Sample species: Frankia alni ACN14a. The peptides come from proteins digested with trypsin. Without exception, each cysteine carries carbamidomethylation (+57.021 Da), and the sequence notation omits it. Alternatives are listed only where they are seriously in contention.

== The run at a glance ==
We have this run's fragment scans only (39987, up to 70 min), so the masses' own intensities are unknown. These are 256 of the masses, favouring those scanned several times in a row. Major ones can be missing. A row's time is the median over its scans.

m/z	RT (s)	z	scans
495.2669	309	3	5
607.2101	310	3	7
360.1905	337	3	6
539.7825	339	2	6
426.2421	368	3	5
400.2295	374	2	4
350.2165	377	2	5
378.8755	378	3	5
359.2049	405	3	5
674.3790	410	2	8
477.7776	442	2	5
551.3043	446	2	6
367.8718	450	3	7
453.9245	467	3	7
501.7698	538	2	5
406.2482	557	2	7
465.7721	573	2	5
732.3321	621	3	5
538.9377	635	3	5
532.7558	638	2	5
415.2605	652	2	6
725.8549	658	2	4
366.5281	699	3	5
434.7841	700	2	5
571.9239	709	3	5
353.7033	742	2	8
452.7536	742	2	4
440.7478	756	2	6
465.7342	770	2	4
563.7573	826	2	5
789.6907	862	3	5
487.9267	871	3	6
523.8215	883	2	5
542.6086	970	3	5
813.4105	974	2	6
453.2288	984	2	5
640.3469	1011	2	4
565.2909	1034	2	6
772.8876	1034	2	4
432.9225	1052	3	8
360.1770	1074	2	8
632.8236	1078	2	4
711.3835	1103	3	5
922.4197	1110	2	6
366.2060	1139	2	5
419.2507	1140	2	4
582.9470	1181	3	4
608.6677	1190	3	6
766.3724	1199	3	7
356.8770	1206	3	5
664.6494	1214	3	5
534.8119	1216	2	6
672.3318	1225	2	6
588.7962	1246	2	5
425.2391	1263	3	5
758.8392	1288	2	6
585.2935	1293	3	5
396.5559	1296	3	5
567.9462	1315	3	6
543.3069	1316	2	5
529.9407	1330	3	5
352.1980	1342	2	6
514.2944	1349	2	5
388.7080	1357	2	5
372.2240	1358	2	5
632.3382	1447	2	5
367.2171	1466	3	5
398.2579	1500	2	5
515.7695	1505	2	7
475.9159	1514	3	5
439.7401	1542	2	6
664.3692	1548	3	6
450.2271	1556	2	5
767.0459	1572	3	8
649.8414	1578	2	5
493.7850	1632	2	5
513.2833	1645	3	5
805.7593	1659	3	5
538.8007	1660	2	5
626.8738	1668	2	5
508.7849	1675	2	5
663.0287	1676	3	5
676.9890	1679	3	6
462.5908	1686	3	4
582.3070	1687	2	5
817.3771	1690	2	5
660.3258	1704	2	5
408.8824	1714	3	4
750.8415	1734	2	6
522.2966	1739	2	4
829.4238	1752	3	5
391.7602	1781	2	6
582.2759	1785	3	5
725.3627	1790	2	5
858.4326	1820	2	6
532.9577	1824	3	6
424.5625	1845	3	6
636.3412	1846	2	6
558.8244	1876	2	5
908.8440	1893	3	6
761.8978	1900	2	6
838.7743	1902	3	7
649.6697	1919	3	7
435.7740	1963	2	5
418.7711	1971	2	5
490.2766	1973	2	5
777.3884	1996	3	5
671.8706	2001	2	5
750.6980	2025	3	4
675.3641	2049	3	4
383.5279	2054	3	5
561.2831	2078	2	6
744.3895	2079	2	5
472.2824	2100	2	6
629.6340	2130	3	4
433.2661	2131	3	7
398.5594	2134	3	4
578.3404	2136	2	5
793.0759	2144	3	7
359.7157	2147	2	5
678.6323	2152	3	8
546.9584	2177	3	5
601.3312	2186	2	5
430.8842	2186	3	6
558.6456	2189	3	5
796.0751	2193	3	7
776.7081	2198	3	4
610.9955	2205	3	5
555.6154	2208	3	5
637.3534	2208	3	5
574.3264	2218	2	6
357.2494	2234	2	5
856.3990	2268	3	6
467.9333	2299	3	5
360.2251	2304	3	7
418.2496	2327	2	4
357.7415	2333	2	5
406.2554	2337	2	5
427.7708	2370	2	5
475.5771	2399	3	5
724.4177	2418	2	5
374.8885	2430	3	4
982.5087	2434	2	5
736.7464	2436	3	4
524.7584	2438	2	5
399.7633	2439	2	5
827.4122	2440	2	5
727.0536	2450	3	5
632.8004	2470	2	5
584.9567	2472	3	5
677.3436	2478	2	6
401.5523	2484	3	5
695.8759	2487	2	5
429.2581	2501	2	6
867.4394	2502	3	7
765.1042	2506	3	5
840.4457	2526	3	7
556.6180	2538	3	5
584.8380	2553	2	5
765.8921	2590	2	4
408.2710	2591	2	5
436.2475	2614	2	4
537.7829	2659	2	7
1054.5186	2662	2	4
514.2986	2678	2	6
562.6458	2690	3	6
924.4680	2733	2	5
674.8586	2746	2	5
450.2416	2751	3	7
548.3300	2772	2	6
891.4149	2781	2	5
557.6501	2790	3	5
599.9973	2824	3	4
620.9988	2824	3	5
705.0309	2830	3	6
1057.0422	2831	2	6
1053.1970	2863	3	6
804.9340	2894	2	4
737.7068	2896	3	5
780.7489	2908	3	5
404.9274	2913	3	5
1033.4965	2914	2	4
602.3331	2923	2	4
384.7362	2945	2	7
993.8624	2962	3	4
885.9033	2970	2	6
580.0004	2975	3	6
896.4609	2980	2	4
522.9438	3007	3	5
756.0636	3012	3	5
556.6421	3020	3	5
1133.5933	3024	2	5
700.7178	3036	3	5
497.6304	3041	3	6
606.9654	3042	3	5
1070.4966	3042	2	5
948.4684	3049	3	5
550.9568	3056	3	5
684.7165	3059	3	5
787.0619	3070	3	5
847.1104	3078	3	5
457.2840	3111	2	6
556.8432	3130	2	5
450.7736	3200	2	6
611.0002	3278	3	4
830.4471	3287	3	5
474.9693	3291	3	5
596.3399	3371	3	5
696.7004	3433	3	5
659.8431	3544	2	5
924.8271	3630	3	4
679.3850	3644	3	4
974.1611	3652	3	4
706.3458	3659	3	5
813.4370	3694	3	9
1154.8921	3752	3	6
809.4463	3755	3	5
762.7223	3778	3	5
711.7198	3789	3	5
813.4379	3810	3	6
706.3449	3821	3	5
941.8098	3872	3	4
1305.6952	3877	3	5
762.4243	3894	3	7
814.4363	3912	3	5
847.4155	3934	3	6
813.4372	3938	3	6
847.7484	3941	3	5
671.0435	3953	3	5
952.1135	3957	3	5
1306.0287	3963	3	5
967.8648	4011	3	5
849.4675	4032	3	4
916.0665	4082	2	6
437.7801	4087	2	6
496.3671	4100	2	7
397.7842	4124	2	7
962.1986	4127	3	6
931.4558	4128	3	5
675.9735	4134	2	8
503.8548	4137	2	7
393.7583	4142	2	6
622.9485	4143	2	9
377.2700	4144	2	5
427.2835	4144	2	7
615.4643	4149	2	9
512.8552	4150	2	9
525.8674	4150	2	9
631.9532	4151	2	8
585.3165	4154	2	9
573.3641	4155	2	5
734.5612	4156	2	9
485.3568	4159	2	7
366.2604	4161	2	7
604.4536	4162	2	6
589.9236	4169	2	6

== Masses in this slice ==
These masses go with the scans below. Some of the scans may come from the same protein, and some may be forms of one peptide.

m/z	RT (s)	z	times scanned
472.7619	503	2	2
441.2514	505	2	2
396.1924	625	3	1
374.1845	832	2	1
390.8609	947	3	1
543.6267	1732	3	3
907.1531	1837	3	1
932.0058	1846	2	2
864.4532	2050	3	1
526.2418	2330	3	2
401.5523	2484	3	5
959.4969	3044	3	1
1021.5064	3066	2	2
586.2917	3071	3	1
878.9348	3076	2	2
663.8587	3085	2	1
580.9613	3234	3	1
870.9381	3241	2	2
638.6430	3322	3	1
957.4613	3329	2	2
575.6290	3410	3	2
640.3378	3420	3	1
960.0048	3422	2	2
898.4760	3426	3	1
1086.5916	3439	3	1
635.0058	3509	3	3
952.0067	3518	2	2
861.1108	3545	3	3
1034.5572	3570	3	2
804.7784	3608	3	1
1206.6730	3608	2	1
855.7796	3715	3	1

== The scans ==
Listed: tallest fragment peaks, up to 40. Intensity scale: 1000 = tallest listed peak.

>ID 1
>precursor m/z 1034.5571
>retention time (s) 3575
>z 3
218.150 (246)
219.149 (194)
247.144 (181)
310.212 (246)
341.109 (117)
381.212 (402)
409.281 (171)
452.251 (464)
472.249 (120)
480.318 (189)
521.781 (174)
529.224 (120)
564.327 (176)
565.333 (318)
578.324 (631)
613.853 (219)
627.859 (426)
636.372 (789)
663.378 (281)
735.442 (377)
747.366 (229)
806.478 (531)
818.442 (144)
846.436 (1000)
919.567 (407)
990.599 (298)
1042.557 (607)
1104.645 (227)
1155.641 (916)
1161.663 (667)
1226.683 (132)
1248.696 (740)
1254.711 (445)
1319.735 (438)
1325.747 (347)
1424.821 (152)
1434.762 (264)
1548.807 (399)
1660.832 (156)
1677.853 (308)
Ranked matches:
1. VFEEGKGVPVLVAVENDASGNALAVALAYAK, 0.99
Protein: Ketol-acid reductoisomerase (NADP(+)) (ilvC, Q0RDI8)
Assigned peaks: 218.150 is y2, 219.149 is a2, 247.144 is b2, 310.212 is int PVL, 381.212 is y3, 409.281 is int VPVL, 452.251 is y4, 472.249 is b9++, 480.318 is int PVLVA, 521.781 is b10++, 565.333 is y5, 578.324 is b11++, 627.859 is b12++, 636.372 is y6, 663.378 is b13++, 735.442 is y7, 747.366 is b7, 806.478 is y8, 818.442 is a8, 846.436 is b8, 919.567 is y9, 990.599 is y10, 1042.557 is b10, 1104.645 is y11, 1155.641 is b11, 1161.663 is y12, 1248.696 is y13, 1254.711 is b12, 1319.735 is y14, 1325.747 is b13, 1424.821 is b14, 1434.762 is y15, 1548.807 is y16, 1660.832 is y17-NH3, 1677.853 is y17

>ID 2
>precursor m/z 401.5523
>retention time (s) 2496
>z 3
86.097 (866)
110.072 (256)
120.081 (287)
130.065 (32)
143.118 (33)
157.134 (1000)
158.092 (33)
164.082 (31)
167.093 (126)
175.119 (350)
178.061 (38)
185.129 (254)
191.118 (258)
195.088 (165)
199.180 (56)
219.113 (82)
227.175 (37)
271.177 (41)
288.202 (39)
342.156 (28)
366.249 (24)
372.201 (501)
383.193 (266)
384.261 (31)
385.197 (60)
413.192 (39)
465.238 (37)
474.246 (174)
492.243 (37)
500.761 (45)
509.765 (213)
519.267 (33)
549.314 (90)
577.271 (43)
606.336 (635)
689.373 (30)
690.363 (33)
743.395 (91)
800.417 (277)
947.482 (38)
Ranked matches:
1. ALAFGHGFNIR, 0.99
Protein: Ketol-acid reductoisomerase (NADP(+)) (ilvC, Q0RDI8)
Assigned peaks: 86.097 is imm(L/I), 110.072 is imm(H), 120.081 is imm(F), 157.134 is a2, 158.092 is y1-NH3, 167.093 is int GH-CO, 175.119 is y1, 185.129 is b2, 191.118 is int AF-CO, 195.088 is int GH, 219.113 is int AF, 271.177 is y2-NH3, 288.202 is y2, 342.156 is int FGH, 372.201 is y6++, 413.192 is int AFGH, 474.246 is y8++, 509.765 is y9++, 549.314 is y4, 606.336 is y5, 743.395 is y6, 800.417 is y7, 947.482 is y8

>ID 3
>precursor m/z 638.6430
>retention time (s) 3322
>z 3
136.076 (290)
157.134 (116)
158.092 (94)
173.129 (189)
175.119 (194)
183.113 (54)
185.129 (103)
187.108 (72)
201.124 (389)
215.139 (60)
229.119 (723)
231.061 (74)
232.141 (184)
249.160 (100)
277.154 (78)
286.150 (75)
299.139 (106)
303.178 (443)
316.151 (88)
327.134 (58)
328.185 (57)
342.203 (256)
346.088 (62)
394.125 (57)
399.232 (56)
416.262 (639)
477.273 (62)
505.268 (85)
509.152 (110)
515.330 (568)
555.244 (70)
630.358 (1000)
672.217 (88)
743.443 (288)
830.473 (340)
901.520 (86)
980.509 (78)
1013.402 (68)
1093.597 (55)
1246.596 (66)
Ranked matches:
1. VEIYYDDDASLDVLAGR, 0.99
Protein: Ketol-acid reductoisomerase (NADP(+)) (ilvC, Q0RDI8)
Assigned peaks: 136.076 is imm(Y), 157.134 is int LA-CO, 158.092 is y1-NH3, 175.119 is y1, 185.129 is int LA, 201.124 is a2, 229.119 is b2, 231.061 is int DD, 232.141 is y2, 249.160 is int IY-CO, 277.154 is int IY, 286.150 is y3-NH3, 299.139 is int YY-CO, 303.178 is y3, 316.151 is int SLD, 327.134 is int YY, 328.185 is int LDV, 342.203 is b3, 346.088 is int DDD, 394.125 is int YDD, 399.232 is y4-NH3, 416.262 is y4, 477.273 is a4, 505.268 is b4, 509.152 is int YDDD, 515.330 is y5, 555.244 is int IYYD, 630.358 is y6, 743.443 is y7, 830.473 is y8, 901.520 is y9, 1013.402 is b8, 1246.596 is y12

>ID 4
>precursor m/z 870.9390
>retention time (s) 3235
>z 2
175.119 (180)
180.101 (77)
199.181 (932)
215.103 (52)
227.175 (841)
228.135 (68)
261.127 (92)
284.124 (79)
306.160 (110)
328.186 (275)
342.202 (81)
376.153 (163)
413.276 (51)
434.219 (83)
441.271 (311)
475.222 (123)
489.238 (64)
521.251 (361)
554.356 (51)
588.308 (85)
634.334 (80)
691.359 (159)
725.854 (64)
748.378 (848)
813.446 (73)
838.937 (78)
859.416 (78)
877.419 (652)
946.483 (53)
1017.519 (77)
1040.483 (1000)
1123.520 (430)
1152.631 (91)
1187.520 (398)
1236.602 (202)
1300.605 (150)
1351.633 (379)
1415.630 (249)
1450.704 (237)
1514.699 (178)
Ranked matches:
1. LIVDLM[+15.9949]YEGGISQMR, 0.99
Protein: Ketol-acid reductoisomerase (NADP(+)) (ilvC, Q0RDI8)
Assigned peaks: 175.119 is y1, 199.181 is a2, 215.103 is int VD, 227.175 is b2, 228.135 is int GGI, 261.127 is int LM[+15.9949], 306.160 is y2, 328.186 is int IVD, 376.153 is int DLM[+15.9949], 413.276 is a4, 434.219 is y3, 441.271 is b4, 475.222 is int VDLM[+15.9949], 521.251 is y4, 554.356 is b5, 634.334 is y5, 691.359 is y6, 748.378 is y7, 838.937 is precursor-CH4SO++, 859.416 is y8-H2O, 877.419 is y8, 1040.483 is y9, 1123.520 is y10-CH4SO, 1187.520 is y10, 1236.602 is y11-CH4SO, 1300.605 is y11, 1351.633 is y12-CH4SO, 1415.630 is y12, 1450.704 is y13-CH4SO, 1514.699 is y13

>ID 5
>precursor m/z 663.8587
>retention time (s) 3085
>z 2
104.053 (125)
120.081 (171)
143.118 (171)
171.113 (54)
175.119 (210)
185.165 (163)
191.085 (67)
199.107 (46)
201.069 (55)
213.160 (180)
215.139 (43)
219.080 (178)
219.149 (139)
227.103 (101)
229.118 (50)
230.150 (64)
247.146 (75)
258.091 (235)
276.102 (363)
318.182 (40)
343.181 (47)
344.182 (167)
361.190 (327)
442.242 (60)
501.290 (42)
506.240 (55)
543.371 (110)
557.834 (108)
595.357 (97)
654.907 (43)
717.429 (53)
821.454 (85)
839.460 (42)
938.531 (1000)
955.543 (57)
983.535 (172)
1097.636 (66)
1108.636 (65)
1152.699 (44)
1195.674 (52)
Ranked matches:
1. MSGIPVRLEPEV, 0.90
Protein: Dehydrogenase (FRAAL0440, Q0RTI3)
Assigned peaks: 104.053 is imm(M), 143.118 is int GI-CO, 171.113 is int GI, 191.085 is a2, 199.107 is int EP-CO, 201.069 is b2-H2O, 219.080 is b2, 227.103 is int EP, 229.118 is y2-H2O, 258.091 is b3-H2O, 276.102 is b3, 344.182 is y3, 595.357 is int PVRLE, 938.531 is y8, 955.543 is a9, 983.535 is b9, 1108.636 is y10, 1195.674 is y11

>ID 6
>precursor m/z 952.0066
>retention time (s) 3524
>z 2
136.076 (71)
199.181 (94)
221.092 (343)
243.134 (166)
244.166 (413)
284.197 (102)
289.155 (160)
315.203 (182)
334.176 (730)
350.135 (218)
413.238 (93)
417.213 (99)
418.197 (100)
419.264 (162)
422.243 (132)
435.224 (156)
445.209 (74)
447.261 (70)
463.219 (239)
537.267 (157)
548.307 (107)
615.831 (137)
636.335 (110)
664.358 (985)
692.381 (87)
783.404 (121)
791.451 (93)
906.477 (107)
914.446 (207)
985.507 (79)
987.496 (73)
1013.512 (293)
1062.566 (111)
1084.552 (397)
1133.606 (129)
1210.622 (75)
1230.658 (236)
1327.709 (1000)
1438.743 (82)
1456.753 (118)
Ranked matches:
1. YGLIEPPAGVDVFMVAPK, 0.99
Protein: Ketol-acid reductoisomerase (NADP(+)) (ilvC, Q0RDI8)
Assigned peaks: 136.076 is imm(Y), 221.092 is b2, 243.134 is int IE, 244.166 is y2, 284.197 is int GLI, 315.203 is y3, 334.176 is b3, 413.238 is int GLIE, 419.264 is a4, 422.243 is int PPAGV, 447.261 is b4, 537.267 is int PPAGVD, 615.831 is y12++, 664.358 is y13++, 692.381 is y6, 791.451 is y7, 906.477 is y8, 1062.566 is y10, 1133.606 is y11, 1230.658 is y12, 1327.709 is y13, 1438.743 is y14-H2O, 1456.753 is y14

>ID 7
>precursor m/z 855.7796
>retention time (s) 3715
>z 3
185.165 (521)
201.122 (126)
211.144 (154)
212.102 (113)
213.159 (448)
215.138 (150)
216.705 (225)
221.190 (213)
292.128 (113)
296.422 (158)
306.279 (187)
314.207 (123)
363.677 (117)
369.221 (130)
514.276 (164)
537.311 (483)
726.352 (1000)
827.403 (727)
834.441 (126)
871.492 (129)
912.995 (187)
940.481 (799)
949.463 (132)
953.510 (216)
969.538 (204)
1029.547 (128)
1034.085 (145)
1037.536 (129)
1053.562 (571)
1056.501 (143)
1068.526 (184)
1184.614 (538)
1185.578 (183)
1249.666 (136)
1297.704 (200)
Ranked matches:
1. VLTPAEASAEADIIMLLTPDTTHR, 0.90
Protein: Ketol-acid reductoisomerase (NADP(+)) (ilvC, Q0RDI8)
Assigned peaks: 185.165 is a2, 213.159 is b2, 215.138 is int LT, 314.207 is b3, 363.677 is y6++, 514.276 is y4, 726.352 is y6, 827.403 is y7, 940.481 is y8, 1053.562 is y9, 1184.614 is y10, 1297.704 is y11

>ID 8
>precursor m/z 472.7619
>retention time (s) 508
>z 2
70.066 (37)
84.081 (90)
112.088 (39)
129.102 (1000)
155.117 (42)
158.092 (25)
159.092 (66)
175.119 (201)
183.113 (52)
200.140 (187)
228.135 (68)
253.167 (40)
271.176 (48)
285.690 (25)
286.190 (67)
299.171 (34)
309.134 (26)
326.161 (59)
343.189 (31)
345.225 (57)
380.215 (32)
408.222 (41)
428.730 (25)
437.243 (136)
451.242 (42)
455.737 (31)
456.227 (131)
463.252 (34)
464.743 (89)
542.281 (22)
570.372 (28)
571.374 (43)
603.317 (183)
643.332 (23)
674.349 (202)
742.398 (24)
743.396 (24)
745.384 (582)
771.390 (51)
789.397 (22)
Ranked matches:
1. AKAAEEGLR, 0.99
Protein: Ketol-acid reductoisomerase (NADP(+)) (ilvC, Q0RDI8)
Assigned peaks: 84.081 is imm(K-NH3), 112.088 is imm(R-NH3), 158.092 is y1-NH3, 175.119 is y1, 183.113 is b2-NH3, 200.140 is b2, 253.167 is b3-H2O, 271.176 is b3, 345.225 is y3, 428.730 is y8-NH3++, 437.243 is y8++, 674.349 is y6, 745.384 is y7
Further peaks fit a co-eluting peptide: WRAQTQR (2+, m/z 473.25): 343.189 is b2, 542.281 is b4, 603.317 is y5, 643.332 is b5, 771.390 is b6

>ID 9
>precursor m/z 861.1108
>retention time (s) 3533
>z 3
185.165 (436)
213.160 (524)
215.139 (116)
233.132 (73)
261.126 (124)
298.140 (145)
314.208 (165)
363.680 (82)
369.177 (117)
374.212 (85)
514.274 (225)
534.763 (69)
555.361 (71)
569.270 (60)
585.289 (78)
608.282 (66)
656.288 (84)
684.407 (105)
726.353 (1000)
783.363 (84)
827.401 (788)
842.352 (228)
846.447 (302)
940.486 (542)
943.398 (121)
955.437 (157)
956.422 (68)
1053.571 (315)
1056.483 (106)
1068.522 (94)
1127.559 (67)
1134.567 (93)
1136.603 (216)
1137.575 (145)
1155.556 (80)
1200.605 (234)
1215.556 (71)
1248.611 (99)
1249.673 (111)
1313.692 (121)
Compared with scan 7, this peptide measures about 15.99 Da heavier. The peaks in common include that scan's b2, b3, y4, y6, y6++, y7, y8 and y9. Shifted by that mass: that scan's y10 to 1200.605, y11 to 1313.692.
Ranked matches:
1. VLTPAEASAEADIIM[+15.9949]LLTPDTTHR, 0.90
Protein: Ketol-acid reductoisomerase (NADP(+)) (ilvC, Q0RDI8)
Assigned peaks: 185.165 is a2, 213.160 is b2, 215.139 is int LT, 233.132 is int IM[+15.9949]-CO, 261.126 is int IM[+15.9949], 298.140 is int PAE, 314.208 is b3, 363.680 is y6++, 369.177 is int PAEA, 374.212 is int IIM[+15.9949], 514.274 is y4, 726.353 is y6, 827.401 is y7, 940.486 is y8, 1053.571 is y9, 1127.559 is a12, 1134.567 is y21++, 1136.603 is y10-CH4SO, 1155.556 is b12, 1200.605 is y10, 1313.692 is y11

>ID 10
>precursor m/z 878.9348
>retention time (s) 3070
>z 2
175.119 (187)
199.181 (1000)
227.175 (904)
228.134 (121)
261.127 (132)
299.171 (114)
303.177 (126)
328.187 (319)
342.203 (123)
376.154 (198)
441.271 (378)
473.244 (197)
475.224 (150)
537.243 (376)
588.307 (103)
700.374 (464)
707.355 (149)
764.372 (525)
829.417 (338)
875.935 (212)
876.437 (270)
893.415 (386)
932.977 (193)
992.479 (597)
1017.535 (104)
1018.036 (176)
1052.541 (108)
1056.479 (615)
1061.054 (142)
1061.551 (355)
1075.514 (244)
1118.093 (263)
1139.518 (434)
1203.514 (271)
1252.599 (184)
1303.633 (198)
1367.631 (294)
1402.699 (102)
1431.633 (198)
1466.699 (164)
Against scan 4, this peptide measures about 15.99 Da heavier. Shared peaks include that scan's b2, b4 and y1. Shifted by that mass: scan 4's y4 to 537.243, y6 to 707.355, y7 to 764.372, y8 to 893.415, y9 to 1056.479.
Ranked matches:
1. LIVDLM[+15.9949]YEGGISQM[+15.9949]R, 0.99
Protein: Ketol-acid reductoisomerase (NADP(+)) (ilvC, Q0RDI8)
Assigned peaks: 175.119 is y1, 199.181 is a2, 227.175 is b2, 228.134 is int GGI, 261.127 is int LM[+15.9949], 328.187 is int IVD, 376.154 is int DLM[+15.9949], 441.271 is b4, 473.244 is y4-CH4SO, 475.224 is int VDLM[+15.9949], 537.243 is y4, 700.374 is y7-CH4SO, 707.355 is y6, 764.372 is y7, 829.417 is y8-CH4SO, 893.415 is y8, 992.479 is y9-CH4SO, 1056.479 is y9, 1139.518 is y10-CH4SO, 1203.514 is y10, 1252.599 is y11-CH4SO, 1367.631 is y12-CH4SO, 1431.633 is y12, 1466.699 is y13-CH4SO

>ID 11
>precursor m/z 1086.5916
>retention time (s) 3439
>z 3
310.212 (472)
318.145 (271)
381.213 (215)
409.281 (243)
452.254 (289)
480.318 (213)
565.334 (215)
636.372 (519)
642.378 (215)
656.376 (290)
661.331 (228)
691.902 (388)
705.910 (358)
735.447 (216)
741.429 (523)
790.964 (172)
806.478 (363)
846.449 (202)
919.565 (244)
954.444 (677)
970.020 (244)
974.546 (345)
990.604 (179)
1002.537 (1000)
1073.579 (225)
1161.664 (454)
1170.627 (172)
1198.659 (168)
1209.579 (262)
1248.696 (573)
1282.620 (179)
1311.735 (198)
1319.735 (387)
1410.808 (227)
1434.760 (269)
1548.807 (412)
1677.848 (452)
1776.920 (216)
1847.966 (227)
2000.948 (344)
Compared with scan 1, this peptide measures about 156.10 Da heavier. The peaks in common include scan 1's y9, y10, y12, y13, y14, y15, y16 and y17. Shifted by that mass, divided by the ion's charge: that scan's b8 to 1002.537 (b9 here), b10 to 1198.659 (b11 here), b11 to 1311.735 (b12 here), b11++ to 656.376 (b12++ here), b12 to 1410.808 (b13 here).
Ranked matches:
1. RVFEEGKGVPVLVAVENDASGNALAVALAYAK, 0.99
Protein: Ketol-acid reductoisomerase (NADP(+)) (ilvC, Q0RDI8)
Assigned peaks: 310.212 is int PVL, 381.213 is y3, 409.281 is int VPVL, 452.254 is y4, 480.318 is int PVLVA, 565.334 is y5, 636.372 is y6, 656.376 is b12++, 661.331 is b5, 705.910 is b13++, 735.447 is y7, 741.429 is b14++, 790.964 is b15++, 806.478 is y8, 846.449 is b7, 919.565 is y9, 970.020 is b18++, 974.546 is a9, 990.604 is y10, 1002.537 is b9, 1161.664 is y12, 1198.659 is b11, 1248.696 is y13, 1311.735 is b12, 1319.735 is y14, 1410.808 is b13, 1434.760 is y15, 1548.807 is y16, 1677.848 is y17, 1776.920 is y18, 1847.966 is y19

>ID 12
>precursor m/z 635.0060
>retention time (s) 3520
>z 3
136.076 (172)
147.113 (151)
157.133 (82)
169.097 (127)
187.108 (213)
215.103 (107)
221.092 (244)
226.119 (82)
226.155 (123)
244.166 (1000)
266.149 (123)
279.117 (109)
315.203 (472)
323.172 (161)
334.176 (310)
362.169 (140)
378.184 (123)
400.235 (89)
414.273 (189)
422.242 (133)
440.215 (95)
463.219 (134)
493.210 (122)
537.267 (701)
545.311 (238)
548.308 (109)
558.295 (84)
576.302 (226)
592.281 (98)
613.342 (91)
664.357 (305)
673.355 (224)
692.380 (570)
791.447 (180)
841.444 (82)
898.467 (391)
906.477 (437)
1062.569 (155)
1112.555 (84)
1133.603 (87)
Same neutral mass as scan 6, in a different charge state and at about the same time. Recurring here: that scan's y2, y3, y6, y7, y8, y10, y11 and y13++.
Ranked matches:
1. YGLIEPPAGVDVFMVAPK, 0.99
Protein: Ketol-acid reductoisomerase (NADP(+)) (ilvC, Q0RDI8)
Assigned peaks: 136.076 is imm(Y), 147.113 is y1, 169.097 is int PA, 187.108 is int VD-CO, 215.103 is int VD, 221.092 is b2, 226.119 is int PAG, 226.155 is y2-H2O, 244.166 is y2, 266.149 is int PPA, 279.117 is int FM, 315.203 is y3, 323.172 is int PPAG, 334.176 is b3, 362.169 is int DVF, 378.184 is int VFM, 414.273 is y4, 422.242 is int PPAGV, 440.215 is int PAGVD, 493.210 is int DVFM, 537.267 is int PPAGVD, 545.311 is y5, 548.308 is a5, 558.295 is b5-H2O, 576.302 is b5, 664.357 is y13++, 673.355 is b6, 692.380 is y6, 791.447 is y7, 841.444 is b8, 898.467 is b9, 906.477 is y8, 1062.569 is y10, 1112.555 is b11, 1133.603 is y11

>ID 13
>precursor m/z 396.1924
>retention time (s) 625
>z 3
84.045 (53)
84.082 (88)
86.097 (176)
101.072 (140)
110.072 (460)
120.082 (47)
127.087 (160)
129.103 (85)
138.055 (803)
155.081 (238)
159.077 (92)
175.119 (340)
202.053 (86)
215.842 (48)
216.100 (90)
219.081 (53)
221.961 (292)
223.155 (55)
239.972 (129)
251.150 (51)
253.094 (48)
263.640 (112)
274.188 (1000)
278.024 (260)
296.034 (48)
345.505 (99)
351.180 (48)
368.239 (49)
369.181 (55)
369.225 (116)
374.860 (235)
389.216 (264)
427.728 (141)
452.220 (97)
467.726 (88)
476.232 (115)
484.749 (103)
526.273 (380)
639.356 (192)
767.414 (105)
Ranked matches:
1. AM[+15.9949]NSQLHDVR, 0.99
Protein: Dehydrogenase (FRAAL0440, Q0RTI3)
Assigned peaks: 84.045 is imm(Q-NH3), 86.097 is imm(L/I), 101.072 is imm(Q), 110.072 is imm(H), 155.081 is b2-CH4SO, 175.119 is y1, 216.100 is int SQ, 219.081 is b2, 223.155 is int LH-CO, 251.150 is int LH, 253.094 is int HD, 263.640 is y4++, 274.188 is y2, 374.860 is precursor-CH4SO+++, 389.216 is y3, 427.728 is y7++, 476.232 is y8-NH3++, 484.749 is y8++, 526.273 is y4, 639.356 is y5, 767.414 is y6

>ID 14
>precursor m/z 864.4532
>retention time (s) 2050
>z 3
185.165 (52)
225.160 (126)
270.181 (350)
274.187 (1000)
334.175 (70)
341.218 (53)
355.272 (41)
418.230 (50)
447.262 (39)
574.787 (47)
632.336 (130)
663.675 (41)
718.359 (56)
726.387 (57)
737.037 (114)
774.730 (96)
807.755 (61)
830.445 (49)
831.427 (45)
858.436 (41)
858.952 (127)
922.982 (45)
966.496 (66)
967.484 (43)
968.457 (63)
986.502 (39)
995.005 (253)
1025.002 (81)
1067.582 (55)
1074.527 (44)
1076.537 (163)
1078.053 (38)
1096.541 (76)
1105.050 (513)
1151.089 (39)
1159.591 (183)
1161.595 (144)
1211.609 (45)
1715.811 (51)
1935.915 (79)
Ranked matches:
1. VAVIGYGSQGHAHALNLRDSGVDVR, 0.90
Protein: Ketol-acid reductoisomerase (NADP(+)) (ilvC, Q0RDI8)
Assigned peaks: 270.181 is b3, 274.187 is y2, 334.175 is int IGY, 341.218 is int LNL, 632.336 is y6, 726.387 is y13++, 774.730 is y22+++, 807.755 is y23+++, 830.445 is y15++, 831.427 is y24+++, 858.952 is y16++, 966.496 is y18++, 986.502 is y19-NH3++, 995.005 is y19++, 1076.537 is y20++, 1096.541 is y21-NH3++, 1105.050 is y21++, 1151.089 is b23-NH3++, 1159.591 is b23++, 1161.595 is y22++

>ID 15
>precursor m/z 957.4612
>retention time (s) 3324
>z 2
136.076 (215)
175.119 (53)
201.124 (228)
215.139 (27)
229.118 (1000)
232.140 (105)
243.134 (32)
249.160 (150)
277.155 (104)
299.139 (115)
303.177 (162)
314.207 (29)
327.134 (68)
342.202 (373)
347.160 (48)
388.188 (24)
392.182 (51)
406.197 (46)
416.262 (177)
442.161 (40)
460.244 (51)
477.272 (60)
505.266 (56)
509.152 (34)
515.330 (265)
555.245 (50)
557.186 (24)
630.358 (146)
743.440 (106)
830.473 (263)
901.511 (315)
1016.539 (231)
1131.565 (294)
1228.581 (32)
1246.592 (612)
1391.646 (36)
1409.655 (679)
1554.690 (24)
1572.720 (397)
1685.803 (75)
The same neutral mass as scan 3, at another charge and at about the same time. The peaks in common include that scan's y3, y4, y5, y6, y7, y8, y9 and y12.
Ranked matches:
1. VEIYYDDDASLDVLAGR, 0.99
Protein: Ketol-acid reductoisomerase (NADP(+)) (ilvC, Q0RDI8)
Assigned peaks: 136.076 is imm(Y), 175.119 is y1, 201.124 is a2, 215.139 is int EI-CO, 229.118 is b2, 232.140 is y2, 243.134 is int EI, 249.160 is int IY-CO, 277.155 is int IY, 299.139 is int YY-CO, 303.177 is y3, 314.207 is a3, 327.134 is int YY, 342.202 is b3, 388.188 is int EIY-H2O, 406.197 is int EIY, 416.262 is y4, 442.161 is int YYD, 477.272 is a4, 505.266 is b4, 509.152 is int YDDD, 515.330 is y5, 555.245 is int IYYD, 557.186 is int YYDD, 630.358 is y6, 743.440 is y7, 830.473 is y8, 901.511 is y9, 1016.539 is y10, 1131.565 is y11, 1228.581 is y12-H2O, 1246.592 is y12, 1391.646 is y13-H2O, 1409.655 is y13, 1572.720 is y14, 1685.803 is y15

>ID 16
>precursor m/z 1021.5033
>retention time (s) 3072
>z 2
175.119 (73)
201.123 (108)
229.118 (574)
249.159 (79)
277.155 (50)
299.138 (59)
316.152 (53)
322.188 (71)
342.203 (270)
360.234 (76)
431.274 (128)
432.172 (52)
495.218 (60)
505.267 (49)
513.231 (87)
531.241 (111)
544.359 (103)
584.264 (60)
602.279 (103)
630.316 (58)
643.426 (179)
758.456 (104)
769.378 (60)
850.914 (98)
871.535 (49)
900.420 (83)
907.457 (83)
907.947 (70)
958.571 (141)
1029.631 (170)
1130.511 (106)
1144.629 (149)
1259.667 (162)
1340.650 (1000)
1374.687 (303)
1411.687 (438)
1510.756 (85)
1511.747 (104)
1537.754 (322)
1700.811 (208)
Relative to scan 15, this peptide measures about 128.08 Da heavier. The peaks in common include scan 15's b2, b3 and b4. Shifted by that mass: that scan's y2 to 360.234 (y3 here), y4 to 544.359 (y5 here), y5 to 643.426 (y6 here), y6 to 758.456 (y7 here), y7 to 871.535 (y8 here).
Ranked matches:
1. VEIYYDDDASLDVLAGRK, 0.99
Protein: Ketol-acid reductoisomerase (NADP(+)) (ilvC, Q0RDI8)
Assigned peaks: 201.123 is a2, 229.118 is b2, 249.159 is int IY-CO, 277.155 is int IY, 316.152 is int SLD, 342.203 is b3, 360.234 is y3, 431.274 is y4, 505.267 is b4, 544.359 is y5, 643.426 is y6, 758.456 is y7, 769.378 is y14++, 850.914 is y15++, 871.535 is y8, 907.457 is y16++, 958.571 is y9, 1144.629 is y11, 1259.667 is y12, 1374.687 is y13, 1537.754 is y14, 1700.811 is y15
Further peaks fit a co-eluting peptide: VAGSSEVAPITETAYNEFR (2+, m/z 1021.00): 175.119 is y1, 322.188 is y2, 531.241 is b6, 900.420 is y7, 1130.511 is y9, 1340.650 is y11, 1411.687 is y12, 1510.756 is y13

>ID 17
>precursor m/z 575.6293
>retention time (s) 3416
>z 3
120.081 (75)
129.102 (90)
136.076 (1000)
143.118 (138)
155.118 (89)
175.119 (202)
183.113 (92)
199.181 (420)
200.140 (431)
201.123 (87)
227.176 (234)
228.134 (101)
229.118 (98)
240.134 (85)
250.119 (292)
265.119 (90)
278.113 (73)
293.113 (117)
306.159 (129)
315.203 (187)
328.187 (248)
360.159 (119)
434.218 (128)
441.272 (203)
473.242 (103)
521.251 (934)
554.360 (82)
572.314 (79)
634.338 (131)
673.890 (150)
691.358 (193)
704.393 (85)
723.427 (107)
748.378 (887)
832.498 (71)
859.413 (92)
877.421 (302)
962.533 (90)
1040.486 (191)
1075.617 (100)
Relative to scan 4, the neutral mass is about 16.00 Da lighter. Recurring here: scan 4's y2, y3, y4, y5, y6, y7, y8 and y9.
Ranked matches:
1. LIVDLMYEGGISQMR, 0.99
Protein: Ketol-acid reductoisomerase (NADP(+)) (ilvC, Q0RDI8)
Assigned peaks: 136.076 is imm(Y), 175.119 is y1, 183.113 is int IS-H2O, 199.181 is a2, 201.123 is int IS, 227.176 is b2, 228.134 is int GGI, 229.118 is int DL, 265.119 is int YE-CO, 293.113 is int YE, 306.159 is y2, 328.187 is int IVD, 360.159 is int DLM, 434.218 is y3, 441.272 is b4, 521.251 is y4, 554.360 is b5, 634.338 is y5, 691.358 is y6, 748.378 is y7, 859.413 is y8-H2O, 877.421 is y8, 1040.486 is y9

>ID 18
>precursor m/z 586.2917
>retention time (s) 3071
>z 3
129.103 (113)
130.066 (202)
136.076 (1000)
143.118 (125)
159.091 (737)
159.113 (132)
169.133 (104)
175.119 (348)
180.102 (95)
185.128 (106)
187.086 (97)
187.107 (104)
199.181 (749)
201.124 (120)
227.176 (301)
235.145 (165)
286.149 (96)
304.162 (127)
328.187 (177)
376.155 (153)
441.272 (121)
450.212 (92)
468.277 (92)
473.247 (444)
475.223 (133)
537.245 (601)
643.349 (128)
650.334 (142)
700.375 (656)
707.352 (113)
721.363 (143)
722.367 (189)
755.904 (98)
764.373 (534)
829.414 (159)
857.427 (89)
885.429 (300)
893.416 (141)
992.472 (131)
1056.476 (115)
Same neutral mass as scan 10, in a different charge state and at about the same time. The peaks in common include that scan's b2, b4, y1, y4, y6, y7, y8 and y9.
Ranked matches:
1. LIVDLM[+15.9949]YEGGISQM[+15.9949]R, 0.99
Protein: Ketol-acid reductoisomerase (NADP(+)) (ilvC, Q0RDI8)
Assigned peaks: 136.076 is imm(Y), 175.119 is y1, 199.181 is a2, 201.124 is int IS, 227.176 is b2, 328.187 is int IVD, 376.155 is int DLM[+15.9949], 441.272 is b4, 450.212 is y3, 473.247 is y4-CH4SO, 475.223 is int VDLM[+15.9949], 537.245 is y4, 643.349 is y6-CH4SO, 650.334 is y5, 700.375 is y7-CH4SO, 707.352 is y6, 764.373 is y7, 829.414 is y8-CH4SO, 893.416 is y8, 1056.476 is y9

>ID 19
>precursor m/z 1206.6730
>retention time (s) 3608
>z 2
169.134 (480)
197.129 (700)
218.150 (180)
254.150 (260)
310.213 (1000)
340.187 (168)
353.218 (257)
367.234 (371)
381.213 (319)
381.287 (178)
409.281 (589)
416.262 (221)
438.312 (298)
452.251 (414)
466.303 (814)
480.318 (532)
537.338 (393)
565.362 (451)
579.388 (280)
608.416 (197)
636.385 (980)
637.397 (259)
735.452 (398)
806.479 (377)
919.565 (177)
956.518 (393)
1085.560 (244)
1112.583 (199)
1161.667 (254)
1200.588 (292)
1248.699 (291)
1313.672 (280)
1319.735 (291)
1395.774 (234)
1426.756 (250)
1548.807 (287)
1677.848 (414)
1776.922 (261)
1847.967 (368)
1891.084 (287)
Relative to scan 1, this peptide measures about 689.32 Da lighter. Recurring here: scan 1's y3, y4, y8, y9, y12, y13, y14 and y16.
Ranked matches:
1. GVPVLVAVENDASGNALAVALAYAK, 0.90
Protein: Ketol-acid reductoisomerase (NADP(+)) (ilvC, Q0RDI8)
Assigned peaks: 218.150 is y2, 254.150 is b3, 310.213 is int PVL, 353.218 is b4, 381.213 is y3, 409.281 is int VPVL, 452.251 is y4, 466.303 is b5, 480.318 is int PVLVA, 579.388 is int PVLVAV, 806.479 is y8, 919.565 is y9, 1161.667 is y12, 1248.699 is y13, 1319.735 is y14, 1548.807 is y16, 1847.967 is b20

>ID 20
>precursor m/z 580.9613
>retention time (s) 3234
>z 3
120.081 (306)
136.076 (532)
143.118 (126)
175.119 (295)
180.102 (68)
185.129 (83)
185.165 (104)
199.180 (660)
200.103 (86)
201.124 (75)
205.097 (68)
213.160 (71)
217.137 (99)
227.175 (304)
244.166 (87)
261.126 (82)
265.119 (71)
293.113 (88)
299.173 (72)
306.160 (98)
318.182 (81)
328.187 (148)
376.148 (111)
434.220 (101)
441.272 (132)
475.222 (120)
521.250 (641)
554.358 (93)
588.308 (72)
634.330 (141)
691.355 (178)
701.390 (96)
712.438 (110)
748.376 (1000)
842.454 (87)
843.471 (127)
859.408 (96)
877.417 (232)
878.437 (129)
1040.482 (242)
Same neutral mass as scan 4, in a different charge state and at about the same time. The peaks in common include that scan's y2, y3, y4, y5, y6, y7, y8 and y9.
Ranked matches:
1. LIVDLM[+15.9949]YEGGISQMR, 0.99
Protein: Ketol-acid reductoisomerase (NADP(+)) (ilvC, Q0RDI8)
Assigned peaks: 136.076 is imm(Y), 175.119 is y1, 185.165 is int IV-CO, 199.180 is a2, 201.124 is int IS, 213.160 is int IV, 227.175 is b2, 261.126 is y4++, 265.119 is int YE-CO, 293.113 is int YE, 306.160 is y2, 328.187 is int IVD, 434.220 is y3, 441.272 is b4, 475.222 is int VDLM[+15.9949], 521.250 is y4, 554.358 is b5, 634.330 is y5, 691.355 is y6, 701.390 is b6, 748.376 is y7, 859.408 is y8-H2O, 877.417 is y8, 1040.482 is y9

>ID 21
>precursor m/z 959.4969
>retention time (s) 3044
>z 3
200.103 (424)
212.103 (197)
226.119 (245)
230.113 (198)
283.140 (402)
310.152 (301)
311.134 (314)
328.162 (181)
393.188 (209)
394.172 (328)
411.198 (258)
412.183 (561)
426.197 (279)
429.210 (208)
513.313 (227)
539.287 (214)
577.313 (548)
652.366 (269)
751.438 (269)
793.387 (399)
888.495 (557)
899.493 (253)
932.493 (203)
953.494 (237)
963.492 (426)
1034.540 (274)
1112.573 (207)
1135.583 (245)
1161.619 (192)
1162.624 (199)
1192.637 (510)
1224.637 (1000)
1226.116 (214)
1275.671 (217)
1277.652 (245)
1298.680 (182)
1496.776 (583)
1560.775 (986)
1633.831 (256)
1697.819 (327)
Ranked matches:
1. QAGATPQAELLVHPADAATAGITDGVM[+15.9949]VR, 0.90
Protein: Dehydrogenase (FRAAL0440, Q0RTI3)
Assigned peaks: 200.103 is b2, 212.103 is int GAT-H2O, 226.119 is int PQ, 230.113 is int GAT, 310.152 is b4-H2O, 311.134 is b4-NH3, 328.162 is b4, 411.198 is b5-H2O, 412.183 is b5-NH3, 426.197 is int PQAE, 429.210 is b5, 513.313 is y5-CH4SO, 577.313 is y5, 652.366 is int PQAELL, 793.387 is y7, 899.493 is y9-CH4SO, 953.494 is precursor-H2O+++, 963.492 is y9, 1034.540 is y10, 1135.583 is y11, 1161.619 is b12-H2O, 1162.624 is b12-H2O 13C, 1192.637 is y24-CH4SO++, 1224.637 is y24++, 1277.652 is y13, 1298.680 is b13-H2O, 1496.776 is y16-CH4SO, 1560.775 is y16, 1633.831 is y17-CH4SO, 1697.819 is y17

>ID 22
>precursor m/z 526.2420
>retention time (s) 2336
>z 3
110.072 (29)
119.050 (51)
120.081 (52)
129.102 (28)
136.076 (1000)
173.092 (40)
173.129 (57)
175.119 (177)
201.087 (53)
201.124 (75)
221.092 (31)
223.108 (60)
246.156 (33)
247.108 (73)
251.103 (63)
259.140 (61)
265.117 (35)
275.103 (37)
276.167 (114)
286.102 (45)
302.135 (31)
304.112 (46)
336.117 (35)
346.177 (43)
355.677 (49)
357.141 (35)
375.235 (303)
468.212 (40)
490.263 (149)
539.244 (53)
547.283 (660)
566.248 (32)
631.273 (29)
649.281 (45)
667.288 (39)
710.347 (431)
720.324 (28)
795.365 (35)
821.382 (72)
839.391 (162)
Ranked matches:
1. YSISDTAEYGDVTR, 0.99
Protein: Ketol-acid reductoisomerase (NADP(+)) (ilvC, Q0RDI8)
Assigned peaks: 136.076 is imm(Y), 173.092 is int TA, 173.129 is int SI-CO, 175.119 is y1, 201.087 is int AE, 201.124 is int SI, 221.092 is int YG, 223.108 is a2, 251.103 is b2, 259.140 is y2-NH3, 276.167 is y2, 286.102 is int SDT-H2O, 302.135 is int TAE, 304.112 is int SDT, 336.117 is int YGD, 346.177 is b3-H2O, 355.677 is y6++, 375.235 is y3, 490.263 is y4, 547.283 is y5, 566.248 is b5, 649.281 is b6-H2O, 667.288 is b6, 710.347 is y6, 720.324 is b7-H2O, 821.382 is y7-H2O, 839.391 is y7

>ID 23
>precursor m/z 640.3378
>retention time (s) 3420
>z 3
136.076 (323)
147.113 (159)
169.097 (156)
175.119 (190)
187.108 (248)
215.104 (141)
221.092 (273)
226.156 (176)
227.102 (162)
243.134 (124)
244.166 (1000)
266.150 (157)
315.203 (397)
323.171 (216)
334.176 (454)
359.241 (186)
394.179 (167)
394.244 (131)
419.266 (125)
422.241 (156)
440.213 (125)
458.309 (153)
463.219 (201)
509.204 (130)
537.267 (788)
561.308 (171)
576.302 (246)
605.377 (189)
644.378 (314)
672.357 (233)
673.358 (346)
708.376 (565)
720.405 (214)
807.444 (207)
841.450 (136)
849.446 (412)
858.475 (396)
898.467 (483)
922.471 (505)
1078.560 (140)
Compared with scan 6, the neutral mass is about 15.99 Da heavier. Shared peaks include scan 6's b2, b3, y2 and y3. Moved by the same mass, divided by the ion's charge: that scan's y6 to 708.376, y7 to 807.444, y8 to 922.471, y10 to 1078.560, y13++ to 672.357.
Ranked matches:
1. YGLIEPPAGVDVFM[+15.9949]VAPK, 0.99
Protein: Ketol-acid reductoisomerase (NADP(+)) (ilvC, Q0RDI8)
Assigned peaks: 136.076 is imm(Y), 147.113 is y1, 169.097 is int PA, 187.108 is int VD-CO, 215.104 is int VD, 221.092 is b2, 226.156 is y2-H2O, 227.102 is int EP, 243.134 is int IE, 244.166 is y2, 266.150 is int PPA, 315.203 is y3, 323.171 is int PPAG, 334.176 is b3, 394.179 is int VFM[+15.9949], 422.241 is int PPAGV, 440.213 is int PAGVD, 509.204 is int DVFM[+15.9949], 537.267 is int PPAGVD, 561.308 is y5, 576.302 is b5, 644.378 is y6-CH4SO, 672.357 is y13++, 673.358 is b6, 708.376 is y6, 807.444 is y7, 841.450 is b8, 858.475 is y8-CH4SO, 898.467 is b9, 922.471 is y8, 1078.560 is y10
Further peaks fit a co-eluting peptide: GTPEFPNDTIEDFVIAR (3+, m/z 640.98): 175.119 is y1, 359.241 is y3, 458.309 is y4, 605.377 is y5, 720.405 is y6, 849.446 is y7

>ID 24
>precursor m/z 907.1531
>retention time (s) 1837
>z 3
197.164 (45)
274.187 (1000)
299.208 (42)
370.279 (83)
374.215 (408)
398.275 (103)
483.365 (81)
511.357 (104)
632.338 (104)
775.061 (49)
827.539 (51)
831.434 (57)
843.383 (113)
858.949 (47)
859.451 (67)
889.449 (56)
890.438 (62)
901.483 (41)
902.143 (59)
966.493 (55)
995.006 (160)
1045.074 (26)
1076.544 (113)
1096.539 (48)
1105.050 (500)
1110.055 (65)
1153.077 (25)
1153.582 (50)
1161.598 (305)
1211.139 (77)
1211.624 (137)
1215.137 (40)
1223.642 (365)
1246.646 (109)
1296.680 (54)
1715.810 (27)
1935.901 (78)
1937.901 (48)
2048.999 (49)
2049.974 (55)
Relative to scan 14, the neutral mass is about 128.10 Da heavier. Recurring here: scan 14's y6, y16++, y18++, y19++, y20++, y21++, y22++ and y24+++. Shifted by that mass, divided by the ion's charge: scan 14's b3 to 398.275 (b4 here), b23++ to 1223.642 (b24++ here).
Ranked matches:
1. KVAVIGYGSQGHAHALNLRDSGVDVR, 0.90
Protein: Ketol-acid reductoisomerase (NADP(+)) (ilvC, Q0RDI8)
Assigned peaks: 274.187 is y2, 299.208 is b3, 370.279 is a4, 398.275 is b4, 483.365 is a5, 511.357 is b5, 632.338 is y6, 831.434 is y24+++, 858.949 is y16++, 859.451 is y16++ 13C, 901.483 is precursor-NH3+++, 966.493 is y18++, 995.006 is y19++, 1076.544 is y20++, 1096.539 is y21-NH3++, 1105.050 is y21++, 1153.077 is y22-NH3++, 1153.582 is y22-NH3++ 13C, 1161.598 is y22++, 1211.139 is y23++, 1215.137 is b24-NH3++, 1223.642 is b24++, 1246.646 is y24++

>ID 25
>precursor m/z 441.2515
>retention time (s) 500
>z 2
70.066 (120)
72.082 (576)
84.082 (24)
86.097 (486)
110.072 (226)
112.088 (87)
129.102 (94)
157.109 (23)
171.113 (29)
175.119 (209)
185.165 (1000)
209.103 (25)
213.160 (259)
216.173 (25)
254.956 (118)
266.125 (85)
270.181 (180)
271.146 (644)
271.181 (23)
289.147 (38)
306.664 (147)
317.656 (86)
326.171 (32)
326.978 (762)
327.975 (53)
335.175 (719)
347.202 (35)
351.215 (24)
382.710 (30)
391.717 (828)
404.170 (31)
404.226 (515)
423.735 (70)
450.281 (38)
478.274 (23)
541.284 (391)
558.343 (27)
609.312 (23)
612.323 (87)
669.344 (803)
Ranked matches:
1. VLGAHGATR, 0.99
Protein: Dehydrogenase (FRAAL0440, Q0RTI3)
Assigned peaks: 72.082 is imm(V), 86.097 is imm(L/I), 110.072 is imm(H), 112.088 is imm(R-NH3), 157.109 is y1-H2O, 171.113 is int LG, 175.119 is y1, 185.165 is a2, 209.103 is int AH, 213.160 is b2, 266.125 is int GAH, 270.181 is b3, 271.146 is y5++, 306.664 is y6++, 326.171 is y7-H2O++, 335.175 is y7++, 347.202 is y3, 382.710 is y8-H2O++, 391.717 is y8++, 404.226 is y4, 450.281 is a5, 478.274 is b5, 541.284 is y5, 612.323 is y6, 669.344 is y7

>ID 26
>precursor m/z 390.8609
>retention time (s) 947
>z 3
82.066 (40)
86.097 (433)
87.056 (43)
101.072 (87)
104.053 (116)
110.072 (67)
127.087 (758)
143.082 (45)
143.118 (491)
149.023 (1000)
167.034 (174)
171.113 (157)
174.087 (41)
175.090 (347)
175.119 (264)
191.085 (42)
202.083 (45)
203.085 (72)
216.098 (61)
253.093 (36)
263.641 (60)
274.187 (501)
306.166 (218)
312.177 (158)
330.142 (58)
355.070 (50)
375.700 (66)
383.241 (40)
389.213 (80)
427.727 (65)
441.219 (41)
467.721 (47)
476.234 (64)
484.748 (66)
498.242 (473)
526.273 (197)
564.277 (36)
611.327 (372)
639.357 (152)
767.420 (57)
Compared with scan 13, the neutral mass is about 15.99 Da lighter. Recurring here: that scan's y2, y3, y4, y4++, y5, y6, y7++ and y8++. Moved by the same mass: scan 13's b2 to 203.085.
Ranked matches:
1. AMNSQLHDVR, 0.99
Protein: Dehydrogenase (FRAAL0440, Q0RTI3)
Assigned peaks: 86.097 is imm(L/I), 87.056 is imm(N), 101.072 is imm(Q), 104.053 is imm(M), 110.072 is imm(H), 175.090 is a2, 175.119 is y1, 203.085 is b2, 263.641 is y4++, 274.187 is y2, 330.142 is int NSQ, 375.700 is y6-NH3++, 389.213 is y3, 427.727 is y7++, 476.234 is y8-NH3++, 484.748 is y8++, 526.273 is y4, 639.357 is y5, 767.420 is y6

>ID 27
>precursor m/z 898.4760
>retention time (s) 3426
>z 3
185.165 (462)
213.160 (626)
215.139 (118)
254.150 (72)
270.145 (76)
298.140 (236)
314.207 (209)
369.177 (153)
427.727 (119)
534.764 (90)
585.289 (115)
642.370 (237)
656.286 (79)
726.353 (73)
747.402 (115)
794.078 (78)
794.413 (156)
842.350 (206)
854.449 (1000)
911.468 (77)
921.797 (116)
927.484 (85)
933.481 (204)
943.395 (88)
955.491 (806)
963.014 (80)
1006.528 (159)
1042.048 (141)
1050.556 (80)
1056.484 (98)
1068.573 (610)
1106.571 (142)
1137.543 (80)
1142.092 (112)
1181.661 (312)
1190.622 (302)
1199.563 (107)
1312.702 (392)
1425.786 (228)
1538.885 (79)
Relative to scan 7, this peptide measures about 128.09 Da heavier. Shared peaks include that scan's b2 and b3. Moved by the same mass, divided by the ion's charge: that scan's y4 to 642.370 (y5 here), y6 to 854.449 (y7 here), y6++ to 427.727 (y7++ here), y7 to 955.491 (y8 here), y8 to 1068.573 (y9 here).
Ranked matches:
1. VLTPAEASAEADIIMLLTPDTTHRK, 0.99
Protein: Ketol-acid reductoisomerase (NADP(+)) (ilvC, Q0RDI8)
Assigned peaks: 185.165 is a2, 213.160 is b2, 215.139 is int LT, 270.145 is int TPA, 298.140 is int PAE, 314.207 is b3, 369.177 is int PAEA, 427.727 is y7++, 642.370 is y5, 794.078 is y22+++, 794.413 is y22+++ 13C, 854.449 is y7, 927.484 is y16++, 955.491 is y8, 963.014 is y17++, 1006.528 is y18++, 1042.048 is y19++, 1050.556 is y9-H2O, 1068.573 is y9, 1106.571 is y20++, 1137.543 is b12-H2O, 1142.092 is y21++, 1181.661 is y10, 1190.622 is y22++, 1312.702 is y11, 1425.786 is y12, 1538.885 is y13

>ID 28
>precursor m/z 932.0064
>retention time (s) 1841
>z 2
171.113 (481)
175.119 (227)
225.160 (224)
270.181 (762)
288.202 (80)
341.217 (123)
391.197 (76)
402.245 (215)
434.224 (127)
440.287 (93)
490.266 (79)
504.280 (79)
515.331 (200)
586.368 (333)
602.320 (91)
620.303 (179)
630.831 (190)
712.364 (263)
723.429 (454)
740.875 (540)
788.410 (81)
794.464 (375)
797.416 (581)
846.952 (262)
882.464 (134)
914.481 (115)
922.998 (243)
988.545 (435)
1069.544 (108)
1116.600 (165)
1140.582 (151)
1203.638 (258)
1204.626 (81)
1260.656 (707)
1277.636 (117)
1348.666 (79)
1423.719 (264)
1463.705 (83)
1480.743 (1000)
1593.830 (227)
Relative to scan 14, the neutral mass is about 728.34 Da lighter. Recurring here: scan 14's b3. Shifted by that mass, divided by the ion's charge: scan 14's y18++ to 602.320 (y11++ here), y19++ to 630.831 (y12++ here), y20++ to 712.364 (y13++ here), y21++ to 740.875 (y14++ here), y22++ to 797.416 (y15++ here).
Ranked matches:
1. VAVIGYGSQGHAHALNLR, 0.99
Protein: Ketol-acid reductoisomerase (NADP(+)) (ilvC, Q0RDI8)
Assigned peaks: 171.113 is b2, 175.119 is y1, 270.181 is b3, 288.202 is y2, 341.217 is int LNL, 391.197 is int IGYG, 402.245 is y3, 440.287 is b5, 515.331 is y4, 586.368 is y5, 602.320 is y11++, 630.831 is y12++, 712.364 is y13++, 723.429 is y6, 740.875 is y14++, 788.410 is b16++, 794.464 is y7, 797.416 is y15++, 846.952 is y16++, 882.464 is y17++, 914.481 is b10-H2O, 922.998 is precursor-H2O++, 988.545 is y9, 1069.544 is b11, 1116.600 is y10, 1140.582 is b12, 1203.638 is y11, 1260.656 is y12, 1277.636 is b13, 1348.666 is b14, 1423.719 is y13, 1463.705 is y14-NH3, 1480.743 is y14, 1593.830 is y15

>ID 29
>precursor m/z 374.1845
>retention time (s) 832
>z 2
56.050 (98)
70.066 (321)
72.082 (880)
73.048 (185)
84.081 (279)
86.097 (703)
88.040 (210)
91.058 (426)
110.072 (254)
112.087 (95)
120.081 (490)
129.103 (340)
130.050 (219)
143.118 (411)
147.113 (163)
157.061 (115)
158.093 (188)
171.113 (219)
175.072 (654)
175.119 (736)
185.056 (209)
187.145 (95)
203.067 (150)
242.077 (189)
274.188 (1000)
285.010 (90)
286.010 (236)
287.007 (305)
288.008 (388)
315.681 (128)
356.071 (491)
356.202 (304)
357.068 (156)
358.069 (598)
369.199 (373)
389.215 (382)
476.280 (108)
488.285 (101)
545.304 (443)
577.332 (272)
Ranked matches:
1. DSGVDVR, 0.99
Protein: Ketol-acid reductoisomerase (NADP(+)) (ilvC, Q0RDI8)
Assigned peaks: 72.082 is imm(V), 88.040 is a1, 112.087 is imm(R-NH3), 158.093 is y1-NH3, 175.072 is a2, 175.119 is y1, 185.056 is b2-H2O, 203.067 is b2, 242.077 is b3-H2O, 274.188 is y2, 389.215 is y3, 488.285 is y4, 545.304 is y5

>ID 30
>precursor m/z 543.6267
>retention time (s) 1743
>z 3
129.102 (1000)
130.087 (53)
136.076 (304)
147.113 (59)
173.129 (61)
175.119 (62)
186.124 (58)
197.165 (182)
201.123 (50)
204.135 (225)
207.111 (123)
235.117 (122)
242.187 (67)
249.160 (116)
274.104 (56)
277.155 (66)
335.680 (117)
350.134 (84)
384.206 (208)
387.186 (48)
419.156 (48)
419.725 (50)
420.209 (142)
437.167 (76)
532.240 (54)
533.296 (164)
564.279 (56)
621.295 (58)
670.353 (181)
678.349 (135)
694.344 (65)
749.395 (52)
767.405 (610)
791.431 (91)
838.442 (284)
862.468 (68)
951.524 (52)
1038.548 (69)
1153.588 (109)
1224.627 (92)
Ranked matches:
1. KIYADSIAPHLSEGK, 0.99
Protein: Ketol-acid reductoisomerase (NADP(+)) (ilvC, Q0RDI8)
Assigned peaks: 129.102 is y1-H2O, 130.087 is y1-NH3, 136.076 is imm(Y), 147.113 is y1, 173.129 is int SI-CO, 186.124 is y2-H2O, 201.123 is int SI, 204.135 is y2, 235.117 is int PH, 242.187 is b2, 249.160 is int IY-CO, 274.104 is int ADS, 277.155 is int IY, 335.680 is y6++, 350.134 is int YAD, 384.206 is y7++, 387.186 is int ADSI, 419.725 is y8++, 420.209 is y4, 437.167 is int YADS, 533.296 is y5, 564.279 is int PHLSE, 670.353 is y6, 678.349 is b6, 694.344 is y13++, 749.395 is y7-H2O, 767.405 is y7, 791.431 is b7, 838.442 is y8, 862.468 is b8, 951.524 is y9, 1153.588 is y11, 1224.627 is y12

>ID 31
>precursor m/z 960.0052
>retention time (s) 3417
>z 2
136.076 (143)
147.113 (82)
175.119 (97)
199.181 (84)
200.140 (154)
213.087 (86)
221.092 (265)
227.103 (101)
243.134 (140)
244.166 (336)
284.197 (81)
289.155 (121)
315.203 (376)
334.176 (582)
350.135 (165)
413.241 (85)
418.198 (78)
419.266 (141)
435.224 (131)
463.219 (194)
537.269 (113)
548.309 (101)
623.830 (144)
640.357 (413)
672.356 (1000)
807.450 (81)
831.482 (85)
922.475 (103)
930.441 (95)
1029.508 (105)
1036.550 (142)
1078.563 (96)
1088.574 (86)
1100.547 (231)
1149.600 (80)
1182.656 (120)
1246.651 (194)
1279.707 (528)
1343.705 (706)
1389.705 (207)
The same neutral mass as scan 23, in a different charge state and at about the same time. Shared peaks include that scan's b3, y1, y2, y3, y7, y8, y10 and y13++.
Ranked matches:
1. YGLIEPPAGVDVFM[+15.9949]VAPK, 0.98
Protein: Ketol-acid reductoisomerase (NADP(+)) (ilvC, Q0RDI8)
Assigned peaks: 136.076 is imm(Y), 147.113 is y1, 221.092 is b2, 227.103 is int EP, 243.134 is int IE, 244.166 is y2, 284.197 is int GLI, 315.203 is y3, 334.176 is b3, 413.241 is int GLIE, 537.269 is int PPAGVD, 623.830 is y12++, 640.357 is y13-CH4SO++, 672.356 is y13++, 807.450 is y7, 922.475 is y8, 1078.563 is y10, 1149.600 is y11, 1182.656 is y12-CH4SO, 1246.651 is y12, 1279.707 is y13-CH4SO, 1343.705 is y13

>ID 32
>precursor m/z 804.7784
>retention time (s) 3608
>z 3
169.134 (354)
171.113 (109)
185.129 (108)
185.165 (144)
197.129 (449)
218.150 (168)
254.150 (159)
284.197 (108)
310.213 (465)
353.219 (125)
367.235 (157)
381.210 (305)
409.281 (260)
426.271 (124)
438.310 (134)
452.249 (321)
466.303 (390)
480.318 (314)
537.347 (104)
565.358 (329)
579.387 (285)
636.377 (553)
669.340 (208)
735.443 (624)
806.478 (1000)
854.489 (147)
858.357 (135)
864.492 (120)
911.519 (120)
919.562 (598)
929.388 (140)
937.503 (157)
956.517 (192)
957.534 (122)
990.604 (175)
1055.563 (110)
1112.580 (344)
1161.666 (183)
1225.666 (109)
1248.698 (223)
The same neutral mass as scan 19, in a different charge state and at about the same time. Shared peaks include that scan's b5, y2, y3, y4, y8, y9, y12 and y13.
Ranked matches:
1. GVPVLVAVENDASGNALAVALAYAK, 0.99
Protein: Ketol-acid reductoisomerase (NADP(+)) (ilvC, Q0RDI8)
Assigned peaks: 169.134 is int VP-CO, 171.113 is int VA, 185.129 is int AL, 197.129 is int VP, 218.150 is y2, 254.150 is b3, 284.197 is int LVA, 310.213 is int PVL, 353.219 is b4, 381.210 is y3, 409.281 is int VPVL, 438.310 is a5, 452.249 is y4, 466.303 is b5, 480.318 is int PVLVA, 579.387 is int PVLVAV, 636.377 is y6, 735.443 is y7, 806.478 is y8, 919.562 is y9, 990.604 is y10, 1161.666 is y12, 1248.698 is y13

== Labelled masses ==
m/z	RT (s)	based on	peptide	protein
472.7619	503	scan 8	AKAAEEGLR	ilvC
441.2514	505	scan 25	VLGAHGATR	Dehydrogenase (Q0RTI3)
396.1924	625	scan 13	AM[+15.9949]NSQLHDVR	Dehydrogenase (Q0RTI3)
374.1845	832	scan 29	DSGVDVR	ilvC
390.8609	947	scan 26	AMNSQLHDVR	Dehydrogenase (Q0RTI3)
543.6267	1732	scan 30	KIYADSIAPHLSEGK	ilvC
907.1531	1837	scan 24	KVAVIGYGSQGHAHALNLRDSGVDVR	ilvC
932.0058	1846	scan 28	VAVIGYGSQGHAHALNLR	ilvC
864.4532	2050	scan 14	VAVIGYGSQGHAHALNLRDSGVDVR	ilvC
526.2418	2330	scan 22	YSISDTAEYGDVTR	ilvC
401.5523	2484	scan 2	ALAFGHGFNIR	ilvC
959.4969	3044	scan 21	QAGATPQAELLVHPADAATAGITDGVM[+15.9949]VR	Dehydrogenase (Q0RTI3)
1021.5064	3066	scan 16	VEIYYDDDASLDVLAGRK	ilvC
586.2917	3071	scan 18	LIVDLM[+15.9949]YEGGISQM[+15.9949]R	ilvC
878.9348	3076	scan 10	LIVDLM[+15.9949]YEGGISQM[+15.9949]R	ilvC
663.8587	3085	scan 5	MSGIPVRLEPEV	Dehydrogenase (Q0RTI3)
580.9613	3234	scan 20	LIVDLM[+15.9949]YEGGISQMR	ilvC
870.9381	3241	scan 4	LIVDLM[+15.9949]YEGGISQMR	ilvC
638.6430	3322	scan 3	VEIYYDDDASLDVLAGR	ilvC
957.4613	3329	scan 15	VEIYYDDDASLDVLAGR	ilvC
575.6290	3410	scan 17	LIVDLMYEGGISQMR	ilvC
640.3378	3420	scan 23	YGLIEPPAGVDVFM[+15.9949]VAPK	ilvC
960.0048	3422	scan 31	YGLIEPPAGVDVFM[+15.9949]VAPK	ilvC
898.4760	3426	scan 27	VLTPAEASAEADIIMLLTPDTTHRK	ilvC
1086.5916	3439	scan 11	RVFEEGKGVPVLVAVENDASGNALAVALAYAK	ilvC
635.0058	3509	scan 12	YGLIEPPAGVDVFMVAPK	ilvC
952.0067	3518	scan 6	YGLIEPPAGVDVFMVAPK	ilvC
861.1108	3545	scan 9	VLTPAEASAEADIIM[+15.9949]LLTPDTTHR	ilvC
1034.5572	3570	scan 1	VFEEGKGVPVLVAVENDASGNALAVALAYAK	ilvC
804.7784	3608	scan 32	GVPVLVAVENDASGNALAVALAYAK	ilvC
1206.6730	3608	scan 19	GVPVLVAVENDASGNALAVALAYAK	ilvC
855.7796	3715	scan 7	VLTPAEASAEADIIMLLTPDTTHR	ilvC

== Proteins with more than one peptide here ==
- Scans 1, 2, 3, 4, 6, 7, 8, 9, 10, 11, 12, 14, 15, 16, 17, 18, 19, 20, 22, 23, 24, 27, 28, 29, 30, 31 and 32: 17 peptides of Ketol-acid reductoisomerase (NADP(+)) (ilvC, Q0RDI8). These scans cover residues 2-44, 55-131, 139-170 and 234-262 of its 330 residues.
- Scans 5, 13, 21, 25 and 26: 4 peptides of Dehydrogenase (FRAAL0440, Q0RTI3). These scans cover residues 613-660 and 704-715 of its 715 residues.